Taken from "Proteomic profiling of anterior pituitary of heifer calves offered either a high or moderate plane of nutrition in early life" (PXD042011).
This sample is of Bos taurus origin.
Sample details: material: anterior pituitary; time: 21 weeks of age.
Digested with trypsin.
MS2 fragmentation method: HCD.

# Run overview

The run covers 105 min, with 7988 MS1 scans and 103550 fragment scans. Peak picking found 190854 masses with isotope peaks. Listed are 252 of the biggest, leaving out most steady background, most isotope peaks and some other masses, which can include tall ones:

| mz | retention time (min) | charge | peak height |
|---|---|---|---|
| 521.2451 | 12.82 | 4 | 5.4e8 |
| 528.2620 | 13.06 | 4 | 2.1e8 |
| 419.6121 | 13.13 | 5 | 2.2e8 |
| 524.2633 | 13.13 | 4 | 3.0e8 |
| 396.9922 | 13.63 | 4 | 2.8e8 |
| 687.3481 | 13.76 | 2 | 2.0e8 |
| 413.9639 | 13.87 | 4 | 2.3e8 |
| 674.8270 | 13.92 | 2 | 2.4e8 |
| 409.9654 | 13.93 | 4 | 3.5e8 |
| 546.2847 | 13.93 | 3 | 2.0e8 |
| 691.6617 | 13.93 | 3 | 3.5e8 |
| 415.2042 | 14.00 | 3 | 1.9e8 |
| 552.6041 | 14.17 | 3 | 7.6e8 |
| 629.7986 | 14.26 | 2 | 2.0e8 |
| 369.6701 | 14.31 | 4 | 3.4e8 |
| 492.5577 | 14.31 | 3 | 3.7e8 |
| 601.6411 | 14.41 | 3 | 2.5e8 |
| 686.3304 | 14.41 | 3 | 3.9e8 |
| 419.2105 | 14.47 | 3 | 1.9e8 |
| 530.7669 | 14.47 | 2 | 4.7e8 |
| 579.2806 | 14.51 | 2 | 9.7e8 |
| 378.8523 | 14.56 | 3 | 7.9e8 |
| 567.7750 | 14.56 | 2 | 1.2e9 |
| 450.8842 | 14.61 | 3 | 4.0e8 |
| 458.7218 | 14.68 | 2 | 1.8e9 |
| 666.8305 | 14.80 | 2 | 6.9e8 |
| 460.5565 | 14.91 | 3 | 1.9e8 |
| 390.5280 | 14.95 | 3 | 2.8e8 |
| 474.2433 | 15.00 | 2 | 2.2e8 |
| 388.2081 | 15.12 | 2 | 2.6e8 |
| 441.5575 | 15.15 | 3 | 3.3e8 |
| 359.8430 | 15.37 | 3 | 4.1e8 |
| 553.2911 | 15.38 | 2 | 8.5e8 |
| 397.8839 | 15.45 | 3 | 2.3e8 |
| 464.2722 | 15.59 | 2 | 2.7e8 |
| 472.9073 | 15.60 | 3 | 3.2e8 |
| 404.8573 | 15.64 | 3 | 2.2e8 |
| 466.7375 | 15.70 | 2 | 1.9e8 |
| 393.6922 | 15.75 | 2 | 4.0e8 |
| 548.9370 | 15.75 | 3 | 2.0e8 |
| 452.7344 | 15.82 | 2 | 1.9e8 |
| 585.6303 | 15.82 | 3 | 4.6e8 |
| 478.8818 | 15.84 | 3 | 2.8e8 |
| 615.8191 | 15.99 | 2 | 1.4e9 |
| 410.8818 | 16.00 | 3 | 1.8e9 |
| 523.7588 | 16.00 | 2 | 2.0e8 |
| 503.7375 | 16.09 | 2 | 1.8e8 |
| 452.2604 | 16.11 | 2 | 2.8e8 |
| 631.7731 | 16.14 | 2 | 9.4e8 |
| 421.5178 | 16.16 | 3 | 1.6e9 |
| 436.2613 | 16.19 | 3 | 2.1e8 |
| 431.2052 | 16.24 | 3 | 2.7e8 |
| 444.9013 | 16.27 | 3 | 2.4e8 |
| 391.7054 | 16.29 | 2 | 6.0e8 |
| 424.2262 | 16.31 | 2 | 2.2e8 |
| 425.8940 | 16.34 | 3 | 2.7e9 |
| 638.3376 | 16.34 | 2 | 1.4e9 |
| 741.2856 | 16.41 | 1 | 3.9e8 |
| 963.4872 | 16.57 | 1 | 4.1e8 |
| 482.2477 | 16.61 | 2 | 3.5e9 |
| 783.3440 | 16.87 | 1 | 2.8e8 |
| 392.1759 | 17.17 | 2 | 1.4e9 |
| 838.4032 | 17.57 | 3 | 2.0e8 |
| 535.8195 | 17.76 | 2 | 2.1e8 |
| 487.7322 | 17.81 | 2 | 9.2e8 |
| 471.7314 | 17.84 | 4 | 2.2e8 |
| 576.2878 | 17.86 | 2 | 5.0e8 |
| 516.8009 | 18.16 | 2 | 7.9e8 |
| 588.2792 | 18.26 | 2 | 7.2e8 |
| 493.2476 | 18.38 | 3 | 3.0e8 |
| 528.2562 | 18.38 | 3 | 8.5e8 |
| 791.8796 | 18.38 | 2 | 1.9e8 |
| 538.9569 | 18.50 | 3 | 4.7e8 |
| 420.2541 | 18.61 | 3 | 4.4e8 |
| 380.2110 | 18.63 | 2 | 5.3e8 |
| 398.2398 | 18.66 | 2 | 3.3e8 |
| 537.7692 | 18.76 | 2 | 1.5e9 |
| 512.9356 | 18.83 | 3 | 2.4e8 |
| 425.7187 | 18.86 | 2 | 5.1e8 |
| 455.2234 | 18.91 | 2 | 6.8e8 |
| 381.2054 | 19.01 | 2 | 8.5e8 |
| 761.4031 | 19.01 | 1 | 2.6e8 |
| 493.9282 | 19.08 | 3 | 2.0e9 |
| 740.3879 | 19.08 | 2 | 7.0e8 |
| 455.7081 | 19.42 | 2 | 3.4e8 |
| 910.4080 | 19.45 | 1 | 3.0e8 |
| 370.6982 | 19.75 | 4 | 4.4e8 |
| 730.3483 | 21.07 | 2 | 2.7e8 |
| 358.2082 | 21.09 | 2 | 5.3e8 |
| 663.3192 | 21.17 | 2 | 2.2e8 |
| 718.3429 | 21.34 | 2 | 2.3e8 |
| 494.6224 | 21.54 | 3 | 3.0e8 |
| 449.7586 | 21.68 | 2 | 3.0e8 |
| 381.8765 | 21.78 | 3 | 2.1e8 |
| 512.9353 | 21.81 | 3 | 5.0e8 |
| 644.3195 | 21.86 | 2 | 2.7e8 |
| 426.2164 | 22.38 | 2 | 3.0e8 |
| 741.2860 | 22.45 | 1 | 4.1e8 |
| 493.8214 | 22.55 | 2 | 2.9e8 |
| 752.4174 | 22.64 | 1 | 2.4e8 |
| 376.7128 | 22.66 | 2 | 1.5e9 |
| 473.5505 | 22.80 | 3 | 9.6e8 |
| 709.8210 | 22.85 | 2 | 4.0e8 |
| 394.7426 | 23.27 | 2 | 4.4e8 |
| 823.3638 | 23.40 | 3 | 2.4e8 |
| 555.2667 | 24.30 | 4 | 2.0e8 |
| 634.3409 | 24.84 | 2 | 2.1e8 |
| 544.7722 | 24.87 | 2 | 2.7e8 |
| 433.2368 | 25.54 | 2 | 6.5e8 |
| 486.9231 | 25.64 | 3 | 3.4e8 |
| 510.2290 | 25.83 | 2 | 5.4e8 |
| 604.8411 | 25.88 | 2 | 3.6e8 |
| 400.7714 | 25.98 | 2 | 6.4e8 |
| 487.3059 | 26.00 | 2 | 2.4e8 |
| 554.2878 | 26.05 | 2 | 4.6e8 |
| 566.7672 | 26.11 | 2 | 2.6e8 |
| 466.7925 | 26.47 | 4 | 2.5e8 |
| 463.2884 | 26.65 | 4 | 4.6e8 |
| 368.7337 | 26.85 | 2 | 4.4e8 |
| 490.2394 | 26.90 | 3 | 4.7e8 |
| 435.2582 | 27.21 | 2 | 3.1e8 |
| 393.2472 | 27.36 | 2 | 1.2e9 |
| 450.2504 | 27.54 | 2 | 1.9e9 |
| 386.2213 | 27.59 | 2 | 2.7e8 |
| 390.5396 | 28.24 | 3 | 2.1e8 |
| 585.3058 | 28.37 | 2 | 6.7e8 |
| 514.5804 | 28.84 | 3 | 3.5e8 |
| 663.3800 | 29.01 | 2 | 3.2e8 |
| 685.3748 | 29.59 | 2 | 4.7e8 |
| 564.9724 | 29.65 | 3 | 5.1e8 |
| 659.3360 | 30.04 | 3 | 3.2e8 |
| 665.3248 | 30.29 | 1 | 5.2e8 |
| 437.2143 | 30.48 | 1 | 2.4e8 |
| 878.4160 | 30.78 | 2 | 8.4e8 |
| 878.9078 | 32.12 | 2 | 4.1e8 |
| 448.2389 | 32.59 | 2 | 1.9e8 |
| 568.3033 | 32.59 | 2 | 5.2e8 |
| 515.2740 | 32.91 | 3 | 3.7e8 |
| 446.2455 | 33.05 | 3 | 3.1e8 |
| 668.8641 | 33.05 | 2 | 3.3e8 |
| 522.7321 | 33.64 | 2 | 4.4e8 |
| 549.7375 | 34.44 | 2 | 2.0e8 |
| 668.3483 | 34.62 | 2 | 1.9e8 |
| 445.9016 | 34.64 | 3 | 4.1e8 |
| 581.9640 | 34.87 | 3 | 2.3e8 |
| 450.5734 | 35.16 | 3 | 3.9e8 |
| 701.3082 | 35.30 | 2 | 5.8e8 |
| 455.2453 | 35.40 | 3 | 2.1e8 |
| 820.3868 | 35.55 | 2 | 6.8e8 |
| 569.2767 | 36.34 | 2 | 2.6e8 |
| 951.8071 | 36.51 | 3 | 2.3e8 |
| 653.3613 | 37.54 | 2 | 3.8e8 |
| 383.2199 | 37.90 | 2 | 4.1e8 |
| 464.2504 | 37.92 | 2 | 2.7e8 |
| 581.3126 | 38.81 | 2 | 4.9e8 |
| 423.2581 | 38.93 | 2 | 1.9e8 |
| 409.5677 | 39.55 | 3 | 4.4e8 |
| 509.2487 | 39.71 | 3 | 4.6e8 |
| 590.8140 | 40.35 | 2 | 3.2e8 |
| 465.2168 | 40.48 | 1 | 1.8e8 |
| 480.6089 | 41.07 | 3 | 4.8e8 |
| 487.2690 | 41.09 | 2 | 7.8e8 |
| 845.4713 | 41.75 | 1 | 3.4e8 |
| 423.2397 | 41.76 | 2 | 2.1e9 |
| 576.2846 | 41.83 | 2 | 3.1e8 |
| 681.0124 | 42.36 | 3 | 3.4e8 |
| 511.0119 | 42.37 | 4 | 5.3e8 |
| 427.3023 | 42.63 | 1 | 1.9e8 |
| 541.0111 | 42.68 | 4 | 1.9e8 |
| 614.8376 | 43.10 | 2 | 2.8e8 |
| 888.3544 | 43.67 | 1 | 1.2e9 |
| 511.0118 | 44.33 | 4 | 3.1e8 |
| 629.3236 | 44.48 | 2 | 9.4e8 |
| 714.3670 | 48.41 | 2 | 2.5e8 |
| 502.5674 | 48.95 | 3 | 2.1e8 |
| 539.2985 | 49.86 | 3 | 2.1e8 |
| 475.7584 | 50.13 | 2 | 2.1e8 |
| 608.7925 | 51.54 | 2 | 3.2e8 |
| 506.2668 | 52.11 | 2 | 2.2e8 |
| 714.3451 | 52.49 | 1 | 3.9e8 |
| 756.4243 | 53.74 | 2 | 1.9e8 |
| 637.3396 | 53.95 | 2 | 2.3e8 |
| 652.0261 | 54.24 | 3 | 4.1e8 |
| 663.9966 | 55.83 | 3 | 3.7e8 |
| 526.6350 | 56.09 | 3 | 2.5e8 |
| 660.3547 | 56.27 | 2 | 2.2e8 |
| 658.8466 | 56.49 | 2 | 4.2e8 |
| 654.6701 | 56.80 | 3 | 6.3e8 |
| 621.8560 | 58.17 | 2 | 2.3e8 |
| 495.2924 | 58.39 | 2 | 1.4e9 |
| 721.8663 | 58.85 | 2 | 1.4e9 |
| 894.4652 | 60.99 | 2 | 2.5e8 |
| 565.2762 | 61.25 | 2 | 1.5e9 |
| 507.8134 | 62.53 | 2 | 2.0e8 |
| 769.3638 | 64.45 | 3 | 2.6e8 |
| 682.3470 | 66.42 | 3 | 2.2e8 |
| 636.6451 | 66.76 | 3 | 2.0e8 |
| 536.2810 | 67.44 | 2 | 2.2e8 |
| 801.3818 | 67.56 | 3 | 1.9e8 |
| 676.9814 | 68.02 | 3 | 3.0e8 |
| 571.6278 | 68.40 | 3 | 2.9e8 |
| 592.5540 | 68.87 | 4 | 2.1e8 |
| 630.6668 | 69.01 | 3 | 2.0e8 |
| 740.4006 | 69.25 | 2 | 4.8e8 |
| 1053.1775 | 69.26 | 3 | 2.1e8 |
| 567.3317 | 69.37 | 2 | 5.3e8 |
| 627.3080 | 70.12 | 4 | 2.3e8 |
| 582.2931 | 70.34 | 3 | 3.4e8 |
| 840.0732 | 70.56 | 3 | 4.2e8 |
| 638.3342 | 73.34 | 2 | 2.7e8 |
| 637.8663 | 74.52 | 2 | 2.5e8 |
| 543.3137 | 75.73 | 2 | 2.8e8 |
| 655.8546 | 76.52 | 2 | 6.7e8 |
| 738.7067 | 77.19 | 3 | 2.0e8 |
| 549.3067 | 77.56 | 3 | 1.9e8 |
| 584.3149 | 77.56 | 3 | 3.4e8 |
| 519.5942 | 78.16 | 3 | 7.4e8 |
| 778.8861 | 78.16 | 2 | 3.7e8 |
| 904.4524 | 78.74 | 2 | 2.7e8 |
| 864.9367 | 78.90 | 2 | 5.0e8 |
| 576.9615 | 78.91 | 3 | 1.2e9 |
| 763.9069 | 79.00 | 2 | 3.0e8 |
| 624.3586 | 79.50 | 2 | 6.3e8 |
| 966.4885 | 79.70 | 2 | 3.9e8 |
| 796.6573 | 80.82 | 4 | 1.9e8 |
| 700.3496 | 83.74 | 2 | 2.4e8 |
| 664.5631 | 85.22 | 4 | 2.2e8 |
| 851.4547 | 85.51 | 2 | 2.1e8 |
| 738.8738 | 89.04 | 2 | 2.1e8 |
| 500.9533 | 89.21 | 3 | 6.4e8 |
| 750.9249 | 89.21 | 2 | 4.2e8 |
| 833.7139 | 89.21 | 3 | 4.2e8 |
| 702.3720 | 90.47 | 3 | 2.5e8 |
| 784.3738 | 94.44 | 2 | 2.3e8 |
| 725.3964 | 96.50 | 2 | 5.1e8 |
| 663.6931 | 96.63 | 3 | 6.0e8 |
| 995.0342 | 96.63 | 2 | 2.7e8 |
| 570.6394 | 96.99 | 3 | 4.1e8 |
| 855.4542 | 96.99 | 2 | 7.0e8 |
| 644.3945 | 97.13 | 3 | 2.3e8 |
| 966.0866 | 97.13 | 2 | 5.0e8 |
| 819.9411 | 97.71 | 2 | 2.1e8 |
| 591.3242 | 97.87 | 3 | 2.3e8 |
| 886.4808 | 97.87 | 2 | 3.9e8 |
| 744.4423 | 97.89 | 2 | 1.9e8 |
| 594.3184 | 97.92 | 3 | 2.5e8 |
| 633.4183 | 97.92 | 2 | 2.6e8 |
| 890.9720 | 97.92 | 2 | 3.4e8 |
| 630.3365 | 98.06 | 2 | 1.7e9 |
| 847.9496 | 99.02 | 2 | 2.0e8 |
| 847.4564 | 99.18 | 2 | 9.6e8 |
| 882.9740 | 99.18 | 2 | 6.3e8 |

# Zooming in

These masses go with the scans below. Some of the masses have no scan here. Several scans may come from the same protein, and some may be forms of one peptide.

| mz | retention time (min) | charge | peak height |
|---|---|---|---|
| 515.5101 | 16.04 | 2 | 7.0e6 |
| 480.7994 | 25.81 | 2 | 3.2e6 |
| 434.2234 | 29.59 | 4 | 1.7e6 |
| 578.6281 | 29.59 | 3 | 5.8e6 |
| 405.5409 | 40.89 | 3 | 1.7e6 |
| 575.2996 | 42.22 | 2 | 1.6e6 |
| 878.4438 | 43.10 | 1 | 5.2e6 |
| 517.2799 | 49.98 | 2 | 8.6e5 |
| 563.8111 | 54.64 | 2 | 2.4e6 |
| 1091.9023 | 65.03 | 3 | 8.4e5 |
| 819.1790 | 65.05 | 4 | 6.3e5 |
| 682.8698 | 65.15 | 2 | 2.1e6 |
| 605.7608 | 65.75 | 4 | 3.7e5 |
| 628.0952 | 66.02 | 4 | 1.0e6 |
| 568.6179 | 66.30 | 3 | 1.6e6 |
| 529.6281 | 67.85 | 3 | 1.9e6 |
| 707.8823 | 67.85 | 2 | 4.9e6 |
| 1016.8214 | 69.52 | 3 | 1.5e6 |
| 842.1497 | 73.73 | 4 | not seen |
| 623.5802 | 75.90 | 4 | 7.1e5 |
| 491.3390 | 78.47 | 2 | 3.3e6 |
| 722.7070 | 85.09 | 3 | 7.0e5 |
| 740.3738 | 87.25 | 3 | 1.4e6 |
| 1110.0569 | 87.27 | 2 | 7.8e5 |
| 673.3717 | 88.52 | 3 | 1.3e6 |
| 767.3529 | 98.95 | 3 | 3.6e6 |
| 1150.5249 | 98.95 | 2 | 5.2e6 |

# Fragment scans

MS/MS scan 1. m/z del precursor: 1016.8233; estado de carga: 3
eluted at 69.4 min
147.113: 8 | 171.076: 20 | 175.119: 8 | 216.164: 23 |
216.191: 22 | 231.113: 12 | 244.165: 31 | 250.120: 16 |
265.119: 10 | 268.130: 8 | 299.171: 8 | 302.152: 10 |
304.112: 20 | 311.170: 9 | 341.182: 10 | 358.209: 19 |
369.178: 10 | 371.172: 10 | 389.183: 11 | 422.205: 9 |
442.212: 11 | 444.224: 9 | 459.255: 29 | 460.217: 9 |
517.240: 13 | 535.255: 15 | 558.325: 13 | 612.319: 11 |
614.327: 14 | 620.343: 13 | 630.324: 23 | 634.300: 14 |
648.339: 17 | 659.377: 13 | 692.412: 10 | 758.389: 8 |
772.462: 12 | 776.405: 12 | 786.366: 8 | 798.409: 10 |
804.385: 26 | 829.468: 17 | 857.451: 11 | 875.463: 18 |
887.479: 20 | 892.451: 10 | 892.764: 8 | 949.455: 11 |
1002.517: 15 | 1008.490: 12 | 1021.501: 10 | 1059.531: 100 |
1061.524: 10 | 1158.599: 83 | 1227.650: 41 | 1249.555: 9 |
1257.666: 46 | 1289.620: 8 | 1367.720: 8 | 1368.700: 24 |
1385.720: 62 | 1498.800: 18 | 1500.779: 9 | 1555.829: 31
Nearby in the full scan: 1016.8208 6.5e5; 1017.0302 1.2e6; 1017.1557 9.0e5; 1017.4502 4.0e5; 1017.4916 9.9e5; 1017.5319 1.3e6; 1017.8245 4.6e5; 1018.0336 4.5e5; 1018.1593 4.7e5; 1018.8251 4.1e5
Peak annotations:
  175.119 y1
  268.130 internal GPP[Oxidation]
  302.152 b3
  341.182 internal GLP[Oxidation]G
  358.209 y3-NH3
  369.178 internal PP[Oxidation]GT
  422.205 internal PGPP[Oxidation]G
  614.327 y11²⁺
  692.412 y6
  798.409 y15²⁺
  829.468 y7
  892.451 y17²⁺
  1008.490 b11
  1227.650 y11
  1367.720 y13-H2O
  1368.700 y13-NH3
  1385.720 y13
Sequence: GFPGPP[Oxidation]GPDGLP[Oxidation]GSMGPP[Oxidation]GTPSVDHGFLVTR, very low; GFP[Oxidation]GPPGPDGLP[Oxidation]GSMGPP[Oxidation]GTPSVDHGFLVTR, very low
Same sequence; the site is what is uncertain.

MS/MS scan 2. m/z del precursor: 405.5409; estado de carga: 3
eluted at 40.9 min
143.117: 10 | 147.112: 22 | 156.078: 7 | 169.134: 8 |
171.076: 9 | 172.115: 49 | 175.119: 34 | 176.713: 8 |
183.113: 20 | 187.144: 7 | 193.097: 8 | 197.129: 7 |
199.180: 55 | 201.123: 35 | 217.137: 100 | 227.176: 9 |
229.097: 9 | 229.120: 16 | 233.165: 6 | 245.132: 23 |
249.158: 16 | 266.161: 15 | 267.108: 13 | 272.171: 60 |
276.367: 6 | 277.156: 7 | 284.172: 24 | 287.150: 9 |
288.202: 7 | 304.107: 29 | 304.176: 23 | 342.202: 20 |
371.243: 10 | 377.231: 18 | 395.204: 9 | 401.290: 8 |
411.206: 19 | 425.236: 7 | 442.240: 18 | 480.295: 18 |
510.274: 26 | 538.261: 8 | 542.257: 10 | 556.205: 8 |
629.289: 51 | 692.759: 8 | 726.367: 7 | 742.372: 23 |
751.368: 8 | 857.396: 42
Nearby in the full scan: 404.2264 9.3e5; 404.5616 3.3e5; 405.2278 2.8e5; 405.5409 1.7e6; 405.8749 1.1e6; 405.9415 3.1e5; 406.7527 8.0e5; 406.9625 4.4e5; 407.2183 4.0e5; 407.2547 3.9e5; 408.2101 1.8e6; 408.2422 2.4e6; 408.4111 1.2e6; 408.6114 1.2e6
Peak annotations:
  147.112 y1
  217.137 a2
  245.132 b2
  266.161 y2-H2O
  284.172 y2
  342.202 internal LLD
  395.204 y3-H2O
  542.257 y4
  629.289 y5
  742.372 y6
  857.396 y7
Sequence: MLLDLSEEHK, high

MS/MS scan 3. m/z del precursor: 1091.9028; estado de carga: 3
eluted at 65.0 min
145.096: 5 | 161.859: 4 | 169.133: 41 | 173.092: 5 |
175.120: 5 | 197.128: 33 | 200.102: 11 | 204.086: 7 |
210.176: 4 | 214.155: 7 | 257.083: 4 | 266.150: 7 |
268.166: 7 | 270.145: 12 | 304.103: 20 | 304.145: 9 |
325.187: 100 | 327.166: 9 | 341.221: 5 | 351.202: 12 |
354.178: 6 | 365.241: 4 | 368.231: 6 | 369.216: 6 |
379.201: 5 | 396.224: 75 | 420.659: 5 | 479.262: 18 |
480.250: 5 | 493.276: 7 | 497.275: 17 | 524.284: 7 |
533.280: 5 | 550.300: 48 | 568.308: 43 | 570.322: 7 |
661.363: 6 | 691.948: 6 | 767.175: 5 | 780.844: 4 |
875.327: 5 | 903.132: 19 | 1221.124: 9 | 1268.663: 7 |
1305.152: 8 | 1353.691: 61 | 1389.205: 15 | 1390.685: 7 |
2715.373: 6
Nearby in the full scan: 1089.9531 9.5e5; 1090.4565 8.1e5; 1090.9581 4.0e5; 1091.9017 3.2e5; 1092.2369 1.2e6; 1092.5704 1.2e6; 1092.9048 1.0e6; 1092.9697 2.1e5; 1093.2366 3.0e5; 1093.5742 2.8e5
Peak annotations:
  145.096 a2
  173.092 b2
  175.120 y1
  266.150 internal APP
  268.166 internal APV
  270.145 b3
  325.187 internal PVQ
  341.221 a4
  351.202 b4-H2O
  369.216 b4
  396.224 internal APVQ
  479.262 b5-H2O
  480.250 b5-NH3
  493.276 internal PVQAP
  497.275 b5
  550.300 b6-H2O
  568.308 b6
  1221.124 y23²⁺
  1305.152 y25²⁺
  1353.691 y26²⁺
  1389.205 b27²⁺
Sequence: TAPVQAPPAPVVVTETPEPTMTSGVYRPPGAR, fairly high

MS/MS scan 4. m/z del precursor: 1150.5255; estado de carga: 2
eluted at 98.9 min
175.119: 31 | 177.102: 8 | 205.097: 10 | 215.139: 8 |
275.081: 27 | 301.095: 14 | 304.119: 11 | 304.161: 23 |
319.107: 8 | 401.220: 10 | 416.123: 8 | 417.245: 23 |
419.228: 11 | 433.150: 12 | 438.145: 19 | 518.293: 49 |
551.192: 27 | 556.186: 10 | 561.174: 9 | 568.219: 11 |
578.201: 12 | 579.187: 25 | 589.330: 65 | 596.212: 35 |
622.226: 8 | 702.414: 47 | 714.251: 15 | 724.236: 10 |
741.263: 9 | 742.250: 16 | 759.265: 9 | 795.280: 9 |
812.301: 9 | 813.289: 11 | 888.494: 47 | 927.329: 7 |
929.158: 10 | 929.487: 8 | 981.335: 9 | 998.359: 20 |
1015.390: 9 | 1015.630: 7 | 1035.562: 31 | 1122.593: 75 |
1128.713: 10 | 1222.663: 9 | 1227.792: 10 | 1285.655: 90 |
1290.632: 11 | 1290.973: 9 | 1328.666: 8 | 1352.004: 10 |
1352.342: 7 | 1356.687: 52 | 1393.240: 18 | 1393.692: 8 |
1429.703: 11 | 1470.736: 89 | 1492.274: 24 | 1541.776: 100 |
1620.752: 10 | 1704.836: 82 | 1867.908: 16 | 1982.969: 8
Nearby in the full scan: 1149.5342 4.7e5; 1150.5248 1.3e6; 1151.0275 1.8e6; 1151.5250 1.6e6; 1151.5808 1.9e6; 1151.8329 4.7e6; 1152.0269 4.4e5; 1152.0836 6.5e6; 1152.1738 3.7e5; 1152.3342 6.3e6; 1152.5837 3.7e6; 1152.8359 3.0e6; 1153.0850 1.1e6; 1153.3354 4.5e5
Peak annotations:
  175.119 y1
  215.139 internal TI
  275.081 internal C[Carbamidomethyl]N
  301.095 b3-H2O
  304.161 y2
  319.107 b3
  416.123 b4-NH3
  417.245 y3
  433.150 b4
  438.145 internal C[Carbamidomethyl]NY
  518.293 y4
  568.219 a5
  578.201 b5-H2O
  579.187 b5-NH3
  589.330 y5
  596.212 b5
  702.414 y6
  741.263 b6-H2O
  742.250 b6-NH3
  812.301 b7-H2O
  813.289 b7-NH3
  888.494 y7
  927.329 b8-NH3
  998.359 b9-NH3
  1015.390 b9
  1035.562 y8
  1122.593 y9
  1285.655 y10
  1356.687 y11
  1470.736 y12
  1541.776 y13
  1704.836 y14
  1867.908 y15
Sequence: GTC[Carbamidomethyl]NYYANAYSFWLATIER, high

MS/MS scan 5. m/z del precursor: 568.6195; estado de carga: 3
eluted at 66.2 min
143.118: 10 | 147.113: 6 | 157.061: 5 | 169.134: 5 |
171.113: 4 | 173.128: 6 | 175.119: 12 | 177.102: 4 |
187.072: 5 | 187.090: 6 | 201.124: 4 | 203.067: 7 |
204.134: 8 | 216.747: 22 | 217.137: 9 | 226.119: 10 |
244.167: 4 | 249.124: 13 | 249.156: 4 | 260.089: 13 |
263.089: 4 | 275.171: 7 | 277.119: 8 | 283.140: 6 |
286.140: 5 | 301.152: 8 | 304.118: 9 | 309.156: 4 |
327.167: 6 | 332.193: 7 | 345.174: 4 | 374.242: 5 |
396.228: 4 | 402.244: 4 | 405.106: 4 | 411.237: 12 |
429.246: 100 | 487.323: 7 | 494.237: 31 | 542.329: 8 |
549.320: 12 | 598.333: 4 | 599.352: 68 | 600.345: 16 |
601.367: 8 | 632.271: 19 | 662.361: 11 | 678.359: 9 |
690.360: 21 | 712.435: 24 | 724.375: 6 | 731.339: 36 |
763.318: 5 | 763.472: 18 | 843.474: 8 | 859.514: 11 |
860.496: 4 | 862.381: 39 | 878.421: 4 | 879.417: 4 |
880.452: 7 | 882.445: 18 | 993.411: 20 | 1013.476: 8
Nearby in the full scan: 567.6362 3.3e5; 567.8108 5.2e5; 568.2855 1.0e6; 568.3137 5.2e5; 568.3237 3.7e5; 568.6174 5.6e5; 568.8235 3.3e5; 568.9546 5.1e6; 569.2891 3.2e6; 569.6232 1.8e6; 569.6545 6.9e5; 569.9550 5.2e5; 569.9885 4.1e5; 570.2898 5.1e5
Peak annotations:
  175.119 y1
  402.244 y3
  494.237 b4
  549.320 y4
  662.361 a6
  678.359 y5
  690.360 b6
  878.421 b8
  879.417 b8 iso1
  882.445 y7
Sequence: RSSYPVMGFEFQVR as its M+1 isotope, high

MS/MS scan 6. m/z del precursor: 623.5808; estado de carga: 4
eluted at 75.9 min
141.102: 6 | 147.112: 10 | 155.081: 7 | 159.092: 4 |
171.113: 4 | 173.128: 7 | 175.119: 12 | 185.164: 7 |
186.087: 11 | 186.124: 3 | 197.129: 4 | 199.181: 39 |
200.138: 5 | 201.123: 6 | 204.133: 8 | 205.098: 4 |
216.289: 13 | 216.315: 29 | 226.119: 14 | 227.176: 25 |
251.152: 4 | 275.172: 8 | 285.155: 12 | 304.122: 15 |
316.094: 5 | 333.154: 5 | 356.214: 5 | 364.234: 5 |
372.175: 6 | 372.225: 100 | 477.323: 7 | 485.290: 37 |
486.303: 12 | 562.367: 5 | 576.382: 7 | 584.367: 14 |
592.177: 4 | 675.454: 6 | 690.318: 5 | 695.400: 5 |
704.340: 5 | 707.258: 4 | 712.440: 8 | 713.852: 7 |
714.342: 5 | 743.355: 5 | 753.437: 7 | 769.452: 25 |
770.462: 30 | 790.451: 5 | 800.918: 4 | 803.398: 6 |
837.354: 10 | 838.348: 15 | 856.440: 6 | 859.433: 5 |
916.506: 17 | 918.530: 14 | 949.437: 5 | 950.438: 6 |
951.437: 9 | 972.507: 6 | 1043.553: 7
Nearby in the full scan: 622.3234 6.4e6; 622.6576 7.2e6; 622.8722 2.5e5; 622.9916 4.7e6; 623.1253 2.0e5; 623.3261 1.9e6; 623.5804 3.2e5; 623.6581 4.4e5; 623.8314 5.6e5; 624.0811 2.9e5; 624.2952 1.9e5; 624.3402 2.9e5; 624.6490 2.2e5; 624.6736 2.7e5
Peak annotations:
  147.112 y1
  186.124 y2-H2O
  199.181 a2
  204.133 y2
  227.176 b2
  364.234 b3
  477.323 b4
  576.382 b5
  675.454 b6
  713.852 y12²⁺
  918.530 b8
Sequence: LLHLVVENFPSYRDVTQFEGK, fairly high
Apparently also in the isolation window: LLEGM[Oxidation]EM[Oxidation]IFGQVIPGAK (3+), giving y3 275.172, b3 356.214, y4 372.225, y8 769.452, b8 949.437

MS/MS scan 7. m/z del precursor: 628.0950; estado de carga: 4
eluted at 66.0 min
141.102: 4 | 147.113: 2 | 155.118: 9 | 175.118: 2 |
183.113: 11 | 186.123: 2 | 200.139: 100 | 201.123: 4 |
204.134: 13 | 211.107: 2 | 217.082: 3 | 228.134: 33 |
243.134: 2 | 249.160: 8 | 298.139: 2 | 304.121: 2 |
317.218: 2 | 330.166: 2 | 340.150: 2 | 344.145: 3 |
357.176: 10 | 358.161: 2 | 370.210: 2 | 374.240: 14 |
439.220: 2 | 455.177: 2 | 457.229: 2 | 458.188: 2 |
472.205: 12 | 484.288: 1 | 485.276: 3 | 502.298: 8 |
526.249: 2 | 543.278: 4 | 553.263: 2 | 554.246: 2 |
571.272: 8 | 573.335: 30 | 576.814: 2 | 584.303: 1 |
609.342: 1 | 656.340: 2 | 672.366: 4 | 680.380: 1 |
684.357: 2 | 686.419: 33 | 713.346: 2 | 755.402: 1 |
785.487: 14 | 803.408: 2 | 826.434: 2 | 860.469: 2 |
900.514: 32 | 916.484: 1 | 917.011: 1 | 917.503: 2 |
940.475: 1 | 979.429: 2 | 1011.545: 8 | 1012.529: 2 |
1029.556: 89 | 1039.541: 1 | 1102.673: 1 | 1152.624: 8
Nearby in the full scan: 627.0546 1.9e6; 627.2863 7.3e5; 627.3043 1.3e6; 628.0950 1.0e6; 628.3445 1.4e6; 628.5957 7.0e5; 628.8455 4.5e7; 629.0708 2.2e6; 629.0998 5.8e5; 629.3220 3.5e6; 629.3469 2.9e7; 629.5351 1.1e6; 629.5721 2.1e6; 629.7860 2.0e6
Peak annotations:
  175.118 y1
  249.160 a2
  330.166 internal ISE
  672.366 y6
  803.408 y7
  860.469 y15²⁺
  916.484 y8
  917.011 y16²⁺
  1011.545 b18²⁺
Sequence: YISELAITARPHQIIMPSAIER, fairly high
Apparently also in the isolation window: NIEDVIAQGIGK (2+), giving y1 147.113, y2 204.134, b2 228.134, y3 317.218, b3 357.176, y4 374.240, b4 472.205, y5 502.298, b5 571.272, y6 573.335, b6 684.357, y7 686.419, y8 785.487, y9 900.514, b9 940.475, y10 1029.556

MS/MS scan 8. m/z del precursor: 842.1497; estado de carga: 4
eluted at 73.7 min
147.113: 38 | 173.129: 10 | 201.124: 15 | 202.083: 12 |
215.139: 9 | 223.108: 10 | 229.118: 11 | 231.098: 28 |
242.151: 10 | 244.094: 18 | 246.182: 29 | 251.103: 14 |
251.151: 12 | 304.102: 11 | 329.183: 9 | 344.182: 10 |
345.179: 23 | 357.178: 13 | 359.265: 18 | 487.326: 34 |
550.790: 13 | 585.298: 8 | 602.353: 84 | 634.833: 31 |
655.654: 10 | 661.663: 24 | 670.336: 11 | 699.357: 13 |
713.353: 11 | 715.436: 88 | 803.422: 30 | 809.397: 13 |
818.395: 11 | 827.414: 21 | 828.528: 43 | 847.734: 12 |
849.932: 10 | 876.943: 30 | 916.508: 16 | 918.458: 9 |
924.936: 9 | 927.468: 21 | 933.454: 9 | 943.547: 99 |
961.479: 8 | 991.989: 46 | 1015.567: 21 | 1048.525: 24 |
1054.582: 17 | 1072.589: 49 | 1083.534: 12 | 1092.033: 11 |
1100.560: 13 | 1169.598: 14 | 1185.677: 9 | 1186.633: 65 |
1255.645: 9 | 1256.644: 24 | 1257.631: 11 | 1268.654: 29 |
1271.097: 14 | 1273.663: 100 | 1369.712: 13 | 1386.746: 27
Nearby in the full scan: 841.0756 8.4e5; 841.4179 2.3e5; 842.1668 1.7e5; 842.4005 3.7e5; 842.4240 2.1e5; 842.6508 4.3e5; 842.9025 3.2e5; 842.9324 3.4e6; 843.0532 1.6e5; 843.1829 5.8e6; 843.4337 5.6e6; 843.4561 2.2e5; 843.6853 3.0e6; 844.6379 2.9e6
Peak annotations:
  147.113 y1
  173.129 a2
  201.124 b2
  329.183 b4
  849.932 b17²⁺
  1169.598 b12
  1256.644 b13
Sequence: ISGAIGPC[Carbamidomethyl]VSLNSKGPC[Carbamidomethyl]VSENEIGTGGTC[Carbamidomethyl]QWK as its M+2 isotope, very low

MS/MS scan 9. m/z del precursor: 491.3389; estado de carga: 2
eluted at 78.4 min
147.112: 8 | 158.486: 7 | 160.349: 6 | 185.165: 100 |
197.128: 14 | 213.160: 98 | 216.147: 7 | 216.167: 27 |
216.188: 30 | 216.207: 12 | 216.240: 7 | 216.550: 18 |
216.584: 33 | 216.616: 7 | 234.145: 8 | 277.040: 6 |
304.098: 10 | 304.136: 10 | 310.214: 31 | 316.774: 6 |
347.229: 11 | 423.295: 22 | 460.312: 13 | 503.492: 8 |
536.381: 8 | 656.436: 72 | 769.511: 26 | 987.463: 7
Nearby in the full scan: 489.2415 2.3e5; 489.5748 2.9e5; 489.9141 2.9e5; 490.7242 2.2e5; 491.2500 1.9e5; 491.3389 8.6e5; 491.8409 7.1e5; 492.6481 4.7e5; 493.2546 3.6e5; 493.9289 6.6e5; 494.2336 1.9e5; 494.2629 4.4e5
Peak annotations:
  147.112 y1
  185.165 a2
  197.128 internal PV
  213.160 b2
  234.145 y2
  310.214 internal LPV
  347.229 y3
  423.295 b4
  460.312 y4
  656.436 y6
  769.511 y7
Sequence: VLLPVLLSK, high

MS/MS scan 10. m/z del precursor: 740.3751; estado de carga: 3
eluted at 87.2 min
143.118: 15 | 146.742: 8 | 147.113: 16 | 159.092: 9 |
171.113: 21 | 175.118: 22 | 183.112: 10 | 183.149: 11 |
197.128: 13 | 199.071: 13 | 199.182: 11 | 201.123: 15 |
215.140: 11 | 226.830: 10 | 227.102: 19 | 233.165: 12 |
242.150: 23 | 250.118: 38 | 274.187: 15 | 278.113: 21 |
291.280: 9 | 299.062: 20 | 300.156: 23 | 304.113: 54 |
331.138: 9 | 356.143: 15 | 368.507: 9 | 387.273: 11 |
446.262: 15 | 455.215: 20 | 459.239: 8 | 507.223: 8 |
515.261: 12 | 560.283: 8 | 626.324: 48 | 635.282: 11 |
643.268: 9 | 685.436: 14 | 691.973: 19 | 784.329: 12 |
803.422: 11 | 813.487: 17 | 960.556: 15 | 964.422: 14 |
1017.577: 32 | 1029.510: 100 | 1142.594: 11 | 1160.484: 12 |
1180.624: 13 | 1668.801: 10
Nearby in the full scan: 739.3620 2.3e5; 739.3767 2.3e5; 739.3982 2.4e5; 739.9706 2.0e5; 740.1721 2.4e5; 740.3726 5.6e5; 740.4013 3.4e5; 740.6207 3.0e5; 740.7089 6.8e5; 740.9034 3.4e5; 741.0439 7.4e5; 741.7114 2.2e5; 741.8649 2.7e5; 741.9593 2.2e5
Peak annotations:
  147.113 y1
  250.118 a2
  278.113 b2
  300.156 internal VEA
  331.138 b3-H2O
  446.262 y4
  455.215 internal PEEV
  507.223 b5
  515.261 y9²⁺
  635.282 b6
  803.422 y7
  1029.510 y9
  1142.594 y10
Sequence: NYASAQLSELLPEEVEAEVK, fairly high

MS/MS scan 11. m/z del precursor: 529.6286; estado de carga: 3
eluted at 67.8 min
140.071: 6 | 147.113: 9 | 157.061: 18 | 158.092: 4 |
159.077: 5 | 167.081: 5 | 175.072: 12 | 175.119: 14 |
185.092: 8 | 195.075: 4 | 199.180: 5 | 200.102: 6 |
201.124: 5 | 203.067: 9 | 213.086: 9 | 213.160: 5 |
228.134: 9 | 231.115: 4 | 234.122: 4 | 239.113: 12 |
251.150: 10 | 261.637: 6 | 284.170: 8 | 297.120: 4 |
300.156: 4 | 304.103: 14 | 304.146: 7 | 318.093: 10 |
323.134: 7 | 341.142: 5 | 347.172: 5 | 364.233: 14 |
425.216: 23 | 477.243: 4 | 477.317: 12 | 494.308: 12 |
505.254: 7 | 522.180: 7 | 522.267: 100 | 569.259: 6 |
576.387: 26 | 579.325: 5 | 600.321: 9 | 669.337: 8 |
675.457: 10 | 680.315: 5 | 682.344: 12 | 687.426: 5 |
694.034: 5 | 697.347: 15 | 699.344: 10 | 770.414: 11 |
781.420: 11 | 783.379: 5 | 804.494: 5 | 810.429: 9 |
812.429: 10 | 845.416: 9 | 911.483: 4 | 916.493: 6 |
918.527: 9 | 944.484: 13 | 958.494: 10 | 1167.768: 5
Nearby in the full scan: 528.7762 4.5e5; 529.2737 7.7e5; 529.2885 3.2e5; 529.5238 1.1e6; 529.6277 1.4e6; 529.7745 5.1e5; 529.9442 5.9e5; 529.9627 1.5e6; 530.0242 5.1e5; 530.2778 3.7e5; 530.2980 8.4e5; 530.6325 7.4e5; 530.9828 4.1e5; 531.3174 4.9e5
Relative to scan 6, the neutral mass is about 904.43 Da lighter. Shared peaks include that scan's b3, b4, b5, b6 and b8. Shifted by that mass, divided by the ion's charge: scan 6's y12²⁺ to 261.637 (y4²⁺ here).
Peak annotations:
  158.092 y1-NH3
  175.119 y1
  199.180 a2
  261.637 y4²⁺
  364.233 b3
  425.216 y3
  477.317 b4
  522.267 y4
  576.387 b5
  669.337 y5
  675.457 b6
  783.379 y6
  804.494 b7
  918.527 b8
Sequence: LLHLVVENFPSYR, high

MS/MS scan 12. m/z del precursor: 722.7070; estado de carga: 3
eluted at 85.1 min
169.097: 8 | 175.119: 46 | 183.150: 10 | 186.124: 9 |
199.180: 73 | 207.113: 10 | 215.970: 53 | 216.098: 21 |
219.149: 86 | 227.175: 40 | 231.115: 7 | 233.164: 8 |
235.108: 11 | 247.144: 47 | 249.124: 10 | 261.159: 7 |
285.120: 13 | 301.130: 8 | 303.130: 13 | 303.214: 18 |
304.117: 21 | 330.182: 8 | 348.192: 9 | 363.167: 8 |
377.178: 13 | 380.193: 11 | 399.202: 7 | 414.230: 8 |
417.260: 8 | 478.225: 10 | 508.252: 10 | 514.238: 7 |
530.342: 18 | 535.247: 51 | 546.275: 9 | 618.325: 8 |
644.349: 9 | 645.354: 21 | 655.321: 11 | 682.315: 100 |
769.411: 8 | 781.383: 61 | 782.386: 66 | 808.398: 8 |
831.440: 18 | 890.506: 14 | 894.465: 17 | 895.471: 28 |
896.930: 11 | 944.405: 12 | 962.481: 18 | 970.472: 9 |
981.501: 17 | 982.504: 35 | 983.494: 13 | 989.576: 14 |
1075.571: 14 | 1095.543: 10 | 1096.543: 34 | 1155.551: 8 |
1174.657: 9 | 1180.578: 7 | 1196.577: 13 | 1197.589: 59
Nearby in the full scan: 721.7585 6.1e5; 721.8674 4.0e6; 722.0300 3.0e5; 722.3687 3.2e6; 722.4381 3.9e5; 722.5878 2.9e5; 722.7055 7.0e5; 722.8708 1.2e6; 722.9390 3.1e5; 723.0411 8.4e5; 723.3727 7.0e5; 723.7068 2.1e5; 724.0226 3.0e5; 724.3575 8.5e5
Peak annotations:
  199.180 a2
  227.175 b2
  303.214 y2
  417.260 y4
  530.342 y5
  831.440 y7
  896.930 y17²⁺
  962.481 y8
  970.472 y18²⁺
  1075.571 y9
  1174.657 y10
Sequence: LLFSGASDNSVIMWDIGGRK, fairly high
Apparently also in the isolation window: VFTNSLVFGTSDR (2+), giving y1 175.119, b2 247.144, b3 348.192, y3 377.178, y4 478.225, y5 535.247, y6 682.315, y7 781.383, y8 894.465, y9 981.501, y10 1095.543

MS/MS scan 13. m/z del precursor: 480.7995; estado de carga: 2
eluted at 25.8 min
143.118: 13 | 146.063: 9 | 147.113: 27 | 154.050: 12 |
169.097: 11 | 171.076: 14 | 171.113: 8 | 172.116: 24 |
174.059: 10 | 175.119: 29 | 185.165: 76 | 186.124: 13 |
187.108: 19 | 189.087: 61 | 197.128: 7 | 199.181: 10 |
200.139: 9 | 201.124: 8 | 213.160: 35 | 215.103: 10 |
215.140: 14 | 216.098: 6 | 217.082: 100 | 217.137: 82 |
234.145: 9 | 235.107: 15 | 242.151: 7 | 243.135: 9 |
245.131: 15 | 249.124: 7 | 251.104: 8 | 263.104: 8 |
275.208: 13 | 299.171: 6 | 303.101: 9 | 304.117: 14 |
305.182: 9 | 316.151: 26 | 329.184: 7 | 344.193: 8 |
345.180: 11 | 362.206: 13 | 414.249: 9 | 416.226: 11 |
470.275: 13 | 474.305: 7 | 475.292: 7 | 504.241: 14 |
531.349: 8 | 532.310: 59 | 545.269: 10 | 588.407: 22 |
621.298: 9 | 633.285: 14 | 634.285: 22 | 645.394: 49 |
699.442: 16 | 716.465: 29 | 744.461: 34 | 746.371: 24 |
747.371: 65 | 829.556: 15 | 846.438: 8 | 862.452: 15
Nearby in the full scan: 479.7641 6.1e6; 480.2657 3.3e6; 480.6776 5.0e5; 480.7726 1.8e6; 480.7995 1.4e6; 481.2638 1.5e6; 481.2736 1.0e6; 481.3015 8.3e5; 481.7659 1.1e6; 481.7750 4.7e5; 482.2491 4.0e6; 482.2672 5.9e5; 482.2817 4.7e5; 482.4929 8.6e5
Peak annotations:
  147.113 y1
  217.137 a2
  245.131 b2
  275.208 y2
  588.407 y5
  699.442 y6-NH3
  716.465 y6
  829.556 y7
Sequence: MLQSLIKK, high

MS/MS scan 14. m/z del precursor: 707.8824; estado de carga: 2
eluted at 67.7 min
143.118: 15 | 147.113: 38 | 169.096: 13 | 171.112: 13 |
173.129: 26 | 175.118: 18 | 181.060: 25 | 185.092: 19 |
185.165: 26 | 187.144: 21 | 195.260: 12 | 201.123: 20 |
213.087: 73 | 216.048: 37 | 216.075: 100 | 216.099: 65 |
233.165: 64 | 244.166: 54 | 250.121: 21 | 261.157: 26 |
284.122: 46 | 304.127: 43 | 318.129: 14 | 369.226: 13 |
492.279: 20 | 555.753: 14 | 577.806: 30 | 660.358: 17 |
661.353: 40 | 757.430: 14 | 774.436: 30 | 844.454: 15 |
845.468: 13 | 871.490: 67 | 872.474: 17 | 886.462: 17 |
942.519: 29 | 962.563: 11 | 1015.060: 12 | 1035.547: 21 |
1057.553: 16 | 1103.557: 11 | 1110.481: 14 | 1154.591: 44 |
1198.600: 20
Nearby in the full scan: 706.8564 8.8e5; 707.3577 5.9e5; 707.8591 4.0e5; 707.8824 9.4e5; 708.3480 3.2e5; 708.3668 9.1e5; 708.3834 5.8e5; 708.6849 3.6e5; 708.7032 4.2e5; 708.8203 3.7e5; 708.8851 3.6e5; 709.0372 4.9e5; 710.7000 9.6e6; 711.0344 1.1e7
Peak annotations:
  147.113 y1
  233.165 a2
  261.157 b2
  284.122 internal PDA
  577.806 y11²⁺
  661.353 y6
  774.436 y7
  871.490 y8
  942.519 y9
  1057.553 y10
  1154.591 b11
Sequence: LFPDAPLSLEANK, high

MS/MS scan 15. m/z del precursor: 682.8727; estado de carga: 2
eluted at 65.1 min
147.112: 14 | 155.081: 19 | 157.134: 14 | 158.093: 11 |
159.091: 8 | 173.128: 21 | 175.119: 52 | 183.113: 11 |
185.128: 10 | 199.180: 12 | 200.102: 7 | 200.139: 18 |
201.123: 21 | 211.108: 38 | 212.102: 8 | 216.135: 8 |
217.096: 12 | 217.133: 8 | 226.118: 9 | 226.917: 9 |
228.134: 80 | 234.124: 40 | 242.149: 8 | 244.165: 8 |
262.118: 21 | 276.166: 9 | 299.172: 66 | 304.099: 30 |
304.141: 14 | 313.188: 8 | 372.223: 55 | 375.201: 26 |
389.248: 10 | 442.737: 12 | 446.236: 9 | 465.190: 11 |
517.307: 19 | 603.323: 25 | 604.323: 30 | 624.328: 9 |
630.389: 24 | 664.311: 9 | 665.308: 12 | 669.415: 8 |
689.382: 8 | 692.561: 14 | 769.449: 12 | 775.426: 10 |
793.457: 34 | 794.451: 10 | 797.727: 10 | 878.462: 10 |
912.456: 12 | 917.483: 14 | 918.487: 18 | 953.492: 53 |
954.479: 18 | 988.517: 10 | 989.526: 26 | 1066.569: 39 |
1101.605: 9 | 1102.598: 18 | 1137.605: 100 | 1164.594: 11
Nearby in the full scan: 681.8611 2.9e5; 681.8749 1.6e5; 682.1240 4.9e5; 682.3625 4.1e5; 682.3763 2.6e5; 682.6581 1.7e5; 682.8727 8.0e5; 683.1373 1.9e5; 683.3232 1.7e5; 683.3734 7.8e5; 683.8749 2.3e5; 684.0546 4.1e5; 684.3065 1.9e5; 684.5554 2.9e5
Peak annotations:
  157.134 internal AL-CO
  158.093 y1-NH3
  175.119 y1
  185.128 internal AL
  200.102 internal QA
  200.139 a2
  211.108 b2-NH3
  228.134 b2
  242.149 internal LQ
  276.166 y2
  299.172 b3
  313.188 internal QAL
  372.223 y3-NH3
  389.248 y3
  517.307 y4
  624.328 y10-H2O²⁺
  630.389 y5
  793.457 y6
  953.492 y7
  1066.569 y8
  1137.605 y9
Sequence: VQALC[Carbamidomethyl]YLQLTR, high
Apparently also in the isolation window: NFLASQVPFPSR (2+), giving b2 262.118, b3 375.201, b4 446.236, y5 603.323, y8 917.483, y9 988.517, y10 1101.605

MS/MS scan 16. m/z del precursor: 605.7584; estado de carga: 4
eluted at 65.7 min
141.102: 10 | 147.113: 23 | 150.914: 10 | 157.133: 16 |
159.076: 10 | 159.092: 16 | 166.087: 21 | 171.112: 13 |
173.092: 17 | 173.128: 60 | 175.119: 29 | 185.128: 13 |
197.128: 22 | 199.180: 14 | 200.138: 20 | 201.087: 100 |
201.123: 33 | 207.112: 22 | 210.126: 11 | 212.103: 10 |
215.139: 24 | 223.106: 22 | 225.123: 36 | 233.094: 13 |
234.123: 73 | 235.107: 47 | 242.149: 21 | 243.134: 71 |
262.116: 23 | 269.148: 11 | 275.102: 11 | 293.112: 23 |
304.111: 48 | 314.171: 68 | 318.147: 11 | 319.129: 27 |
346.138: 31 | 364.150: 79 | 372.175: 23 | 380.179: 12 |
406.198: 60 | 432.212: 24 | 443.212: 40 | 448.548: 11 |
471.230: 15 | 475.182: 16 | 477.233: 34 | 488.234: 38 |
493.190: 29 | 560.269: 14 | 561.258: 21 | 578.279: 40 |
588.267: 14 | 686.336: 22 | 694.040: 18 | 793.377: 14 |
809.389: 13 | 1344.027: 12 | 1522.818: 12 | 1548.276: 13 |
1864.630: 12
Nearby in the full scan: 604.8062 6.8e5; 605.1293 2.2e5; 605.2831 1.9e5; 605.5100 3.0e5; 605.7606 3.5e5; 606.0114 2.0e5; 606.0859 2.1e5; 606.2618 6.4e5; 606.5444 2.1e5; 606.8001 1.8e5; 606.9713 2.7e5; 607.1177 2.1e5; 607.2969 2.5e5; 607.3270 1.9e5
Peak annotations: none
Sequence: no peptide assigned

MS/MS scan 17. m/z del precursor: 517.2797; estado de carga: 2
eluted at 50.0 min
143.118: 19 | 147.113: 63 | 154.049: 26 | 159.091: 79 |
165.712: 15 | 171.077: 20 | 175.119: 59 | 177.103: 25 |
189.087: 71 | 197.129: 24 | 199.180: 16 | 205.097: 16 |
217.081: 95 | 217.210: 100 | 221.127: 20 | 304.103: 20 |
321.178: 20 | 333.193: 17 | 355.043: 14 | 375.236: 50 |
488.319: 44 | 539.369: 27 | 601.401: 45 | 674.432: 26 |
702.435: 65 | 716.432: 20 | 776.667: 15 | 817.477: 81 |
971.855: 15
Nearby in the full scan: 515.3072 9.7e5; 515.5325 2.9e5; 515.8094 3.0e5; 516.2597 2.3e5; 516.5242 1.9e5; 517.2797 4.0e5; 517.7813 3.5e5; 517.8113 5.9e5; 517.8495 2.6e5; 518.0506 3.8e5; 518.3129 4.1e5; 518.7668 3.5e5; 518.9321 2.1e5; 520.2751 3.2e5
Peak annotations:
  175.119 y1
  189.087 a2
  217.081 b2
  375.236 y3
  488.319 y4
  601.401 y5
  716.432 y6
  817.477 y7
Sequence: SETDLLSIR, high

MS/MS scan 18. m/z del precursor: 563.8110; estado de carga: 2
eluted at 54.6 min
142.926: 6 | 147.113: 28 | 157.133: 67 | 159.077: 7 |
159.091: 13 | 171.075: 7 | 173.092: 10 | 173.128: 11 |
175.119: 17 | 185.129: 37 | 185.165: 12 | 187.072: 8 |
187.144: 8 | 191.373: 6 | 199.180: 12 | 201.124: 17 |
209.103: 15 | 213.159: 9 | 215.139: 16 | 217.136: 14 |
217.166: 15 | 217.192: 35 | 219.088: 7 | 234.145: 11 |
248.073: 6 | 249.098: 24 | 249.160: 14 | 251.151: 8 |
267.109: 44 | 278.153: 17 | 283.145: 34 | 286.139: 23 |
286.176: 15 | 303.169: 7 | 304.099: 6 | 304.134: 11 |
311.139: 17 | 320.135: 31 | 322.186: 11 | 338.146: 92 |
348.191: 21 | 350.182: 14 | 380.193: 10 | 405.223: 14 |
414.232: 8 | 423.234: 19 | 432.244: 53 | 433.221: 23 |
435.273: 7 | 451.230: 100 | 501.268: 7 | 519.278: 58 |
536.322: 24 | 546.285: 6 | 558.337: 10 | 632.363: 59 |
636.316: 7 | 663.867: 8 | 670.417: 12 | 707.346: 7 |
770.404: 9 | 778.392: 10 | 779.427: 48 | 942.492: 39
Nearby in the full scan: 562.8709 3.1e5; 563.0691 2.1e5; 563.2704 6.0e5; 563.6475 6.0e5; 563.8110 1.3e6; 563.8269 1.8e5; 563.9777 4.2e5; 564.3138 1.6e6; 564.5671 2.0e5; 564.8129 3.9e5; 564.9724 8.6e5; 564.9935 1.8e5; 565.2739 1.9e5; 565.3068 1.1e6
Peak annotations:
  147.113 y1
  157.133 a2
  185.129 b2
  234.145 y2
  286.139 internal SPT
  348.191 b3
  414.232 y4-H2O
  432.244 y4
  501.268 y5-H2O
  519.278 y5
  632.363 y6
  779.427 y7
  942.492 y8
Sequence: ALYFISPTSK, high

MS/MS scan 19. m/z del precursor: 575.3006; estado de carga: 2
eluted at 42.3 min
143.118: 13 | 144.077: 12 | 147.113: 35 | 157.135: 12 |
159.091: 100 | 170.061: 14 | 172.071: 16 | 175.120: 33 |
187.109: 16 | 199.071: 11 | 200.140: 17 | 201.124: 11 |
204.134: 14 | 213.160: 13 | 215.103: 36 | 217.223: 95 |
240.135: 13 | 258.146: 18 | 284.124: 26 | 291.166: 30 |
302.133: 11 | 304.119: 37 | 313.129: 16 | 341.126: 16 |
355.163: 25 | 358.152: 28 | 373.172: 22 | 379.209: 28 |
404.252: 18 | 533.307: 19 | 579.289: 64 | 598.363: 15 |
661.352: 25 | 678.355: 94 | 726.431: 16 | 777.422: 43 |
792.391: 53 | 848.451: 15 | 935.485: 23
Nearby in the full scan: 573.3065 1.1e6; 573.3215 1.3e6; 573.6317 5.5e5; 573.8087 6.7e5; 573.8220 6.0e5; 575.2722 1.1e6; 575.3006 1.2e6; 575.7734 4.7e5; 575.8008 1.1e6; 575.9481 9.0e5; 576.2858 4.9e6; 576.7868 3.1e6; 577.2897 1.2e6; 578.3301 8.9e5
Peak annotations:
  175.120 y1
  187.109 a2
  215.103 b2
  240.135 internal SAV-H2O
  258.146 internal SAV
  284.124 b3-H2O
  302.133 b3
  355.163 b4-H2O
  373.172 b4
  379.209 y3
  579.289 y5
  678.355 y6
  777.422 y7
  848.451 y8
  935.485 y9
Sequence: VDSAVVAEFGR, high
Apparently also in the isolation window: NGWMEQISGK (2+), giving y1 147.113, b2 172.071, y2 204.134, y3 291.166, b3 358.152, y4 404.252, y6 661.352, y7 792.391

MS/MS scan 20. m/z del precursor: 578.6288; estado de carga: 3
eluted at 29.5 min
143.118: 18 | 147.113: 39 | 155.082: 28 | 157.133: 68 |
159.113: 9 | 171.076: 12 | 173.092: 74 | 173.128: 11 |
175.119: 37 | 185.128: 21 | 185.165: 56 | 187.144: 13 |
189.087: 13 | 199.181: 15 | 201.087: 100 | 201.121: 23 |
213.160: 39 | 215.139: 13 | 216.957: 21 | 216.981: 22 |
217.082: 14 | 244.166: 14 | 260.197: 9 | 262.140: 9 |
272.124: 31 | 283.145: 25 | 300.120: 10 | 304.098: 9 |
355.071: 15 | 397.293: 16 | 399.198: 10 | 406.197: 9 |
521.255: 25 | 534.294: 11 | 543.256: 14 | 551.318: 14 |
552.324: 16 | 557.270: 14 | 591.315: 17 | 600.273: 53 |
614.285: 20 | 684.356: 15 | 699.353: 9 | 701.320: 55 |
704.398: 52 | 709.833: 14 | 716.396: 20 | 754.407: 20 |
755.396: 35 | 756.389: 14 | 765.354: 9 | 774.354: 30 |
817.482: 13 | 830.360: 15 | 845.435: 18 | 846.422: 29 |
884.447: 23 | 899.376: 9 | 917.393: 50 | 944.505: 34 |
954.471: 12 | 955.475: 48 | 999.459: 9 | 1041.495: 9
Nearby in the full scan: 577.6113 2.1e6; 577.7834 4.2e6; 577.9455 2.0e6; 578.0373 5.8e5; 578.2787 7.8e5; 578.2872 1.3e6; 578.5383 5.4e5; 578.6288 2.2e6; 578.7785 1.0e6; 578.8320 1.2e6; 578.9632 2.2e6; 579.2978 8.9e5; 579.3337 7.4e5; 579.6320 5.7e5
Peak annotations:
  143.118 a2
  147.113 y1
  262.140 y2
  399.198 y3
  406.197 internal YEL
  534.294 internal LKYE
  543.256 y5
  591.315 b5
  600.273 y6
  701.320 y7
  704.398 b6
  709.833 y13-NH3²⁺
  817.482 b7
  830.360 y8
  899.376 y9-H2O
  917.393 y9
Sequence: GLKYELISETGGSHDK, high

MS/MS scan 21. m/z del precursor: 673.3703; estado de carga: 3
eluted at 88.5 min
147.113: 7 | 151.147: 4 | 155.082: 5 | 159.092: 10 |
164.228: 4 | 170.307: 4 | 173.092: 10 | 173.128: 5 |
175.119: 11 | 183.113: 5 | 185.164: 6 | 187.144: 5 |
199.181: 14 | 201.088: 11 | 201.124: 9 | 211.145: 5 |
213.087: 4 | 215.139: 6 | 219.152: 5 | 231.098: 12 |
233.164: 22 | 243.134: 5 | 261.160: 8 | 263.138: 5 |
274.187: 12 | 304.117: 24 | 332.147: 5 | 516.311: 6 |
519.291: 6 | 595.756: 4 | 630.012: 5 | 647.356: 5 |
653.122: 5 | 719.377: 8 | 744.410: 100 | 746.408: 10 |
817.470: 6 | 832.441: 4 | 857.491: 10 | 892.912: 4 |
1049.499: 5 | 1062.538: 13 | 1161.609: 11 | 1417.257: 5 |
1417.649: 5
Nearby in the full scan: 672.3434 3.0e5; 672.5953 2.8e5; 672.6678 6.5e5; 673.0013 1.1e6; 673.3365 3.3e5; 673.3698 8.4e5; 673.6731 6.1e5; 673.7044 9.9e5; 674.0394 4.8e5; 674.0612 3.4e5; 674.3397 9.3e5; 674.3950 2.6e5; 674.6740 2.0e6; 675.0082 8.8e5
Peak annotations:
  175.119 y1
  187.144 internal IT-CO
  211.145 internal IP
  213.087 internal TE-H2O
  215.139 internal IT
  231.098 internal TE
  243.134 internal LE
  274.187 y2
  516.311 y4
  647.356 y5
  719.377 b6
  744.410 y6
  832.441 b7
  857.491 y7
  1062.538 b9
  1161.609 b10
Sequence: FSKQEVITEVIPMLEVR, high

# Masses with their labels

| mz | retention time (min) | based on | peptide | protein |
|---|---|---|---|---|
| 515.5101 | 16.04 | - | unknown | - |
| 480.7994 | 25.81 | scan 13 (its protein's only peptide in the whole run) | MLQSLIKK | ATP5MJ (rests on one peptide) |
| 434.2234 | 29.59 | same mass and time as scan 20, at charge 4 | GLKYELISETGGSHDK | ILF3 |
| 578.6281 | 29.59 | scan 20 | GLKYELISETGGSHDK | ILF3 |
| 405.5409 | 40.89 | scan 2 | MLLDLSEEHK | COMMD2 |
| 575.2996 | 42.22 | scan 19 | VDSAVVAEFGR | COMMD2 |
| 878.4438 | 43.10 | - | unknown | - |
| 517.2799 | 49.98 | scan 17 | SETDLLSIR | ANXA9 |
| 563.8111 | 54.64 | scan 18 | ALYFISPTSK | STXBP3 |
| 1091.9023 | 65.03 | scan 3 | TAPVQAPPAPVVVTETPEPTMTSGVYRPPGAR | CDV3 |
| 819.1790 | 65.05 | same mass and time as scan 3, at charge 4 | TAPVQAPPAPVVVTETPEPTMTSGVYRPPGAR | CDV3 |
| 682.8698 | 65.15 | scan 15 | VQALC[Carbamidomethyl]YLQLTR | WDFY1 |
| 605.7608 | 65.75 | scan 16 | unknown | - |
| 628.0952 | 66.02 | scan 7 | YISELAITARPHQIIMPSAIER | USP9X |
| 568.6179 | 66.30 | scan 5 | RSSYPVMGFEFQVR as its M+1 isotope | WDFY1 |
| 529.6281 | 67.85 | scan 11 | LLHLVVENFPSYR | QNG1 |
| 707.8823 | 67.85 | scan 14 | LFPDAPLSLEANK | ILF3 |
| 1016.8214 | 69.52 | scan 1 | GFPGPP[Oxidation]GPDGLP[Oxidation]GSMGPP[Oxidation]GTPSVDHGFLVTR (only a guess) | COL4A1, if the peptide is right |
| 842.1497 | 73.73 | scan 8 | ISGAIGPC[Carbamidomethyl]VSLNSKGPC[Carbamidomethyl]VSENEIGTGGTC[Carbamidomethyl]QWK as its M+2 isotope (only a guess) | SEC23A, if the peptide is right |
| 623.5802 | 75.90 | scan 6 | LLHLVVENFPSYRDVTQFEGK | QNG1 |
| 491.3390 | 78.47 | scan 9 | VLLPVLLSK | STXBP3 |
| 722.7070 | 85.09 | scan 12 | LLFSGASDNSVIMWDIGGRK | WDFY1 |
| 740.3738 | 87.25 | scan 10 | NYASAQLSELLPEEVEAEVK | NOP58 |
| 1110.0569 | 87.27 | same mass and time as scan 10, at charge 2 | NYASAQLSELLPEEVEAEVK | NOP58 |
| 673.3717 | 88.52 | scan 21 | FSKQEVITEVIPMLEVR | STXBP5 |
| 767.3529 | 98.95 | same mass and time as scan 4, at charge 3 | GTC[Carbamidomethyl]NYYANAYSFWLATIER | COL4A1 |
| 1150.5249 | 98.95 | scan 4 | GTC[Carbamidomethyl]NYYANAYSFWLATIER | COL4A1 |

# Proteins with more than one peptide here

- Scans 2 and 19: 2 peptides of COMM domain containing 2 (COMMD2, A0AAA9TLK0). These scans cover residues 1-10 and 19-29 of its 206 residues.
- Scans 5, 12 and 15: 3 peptides of WD repeat and FYVE domain-containing protein 1 (WDFY1, Q2KIY3). These scans cover residues 213-232, 245-255 and 329-342 of its 410 residues.
- Scans 6 and 11: 2 peptides of Queuosine 5'-phosphate N-glycosylase/hydrolase (QNG1, Q1JP73). These scans cover residues 181-201 of its 341 residues.
- Scans 9 and 18: 2 peptides of Syntaxin-binding protein 3 (STXBP3, A3KMZ0). These scans cover residues 77-86 and 389-397 of its 592 residues.
- Scans 14 and 20: 2 peptides of Interleukin enhancer binding factor 3 (ILF3, F1MMA0). These scans cover residues 538-553 and 588-600 of its 895 residues.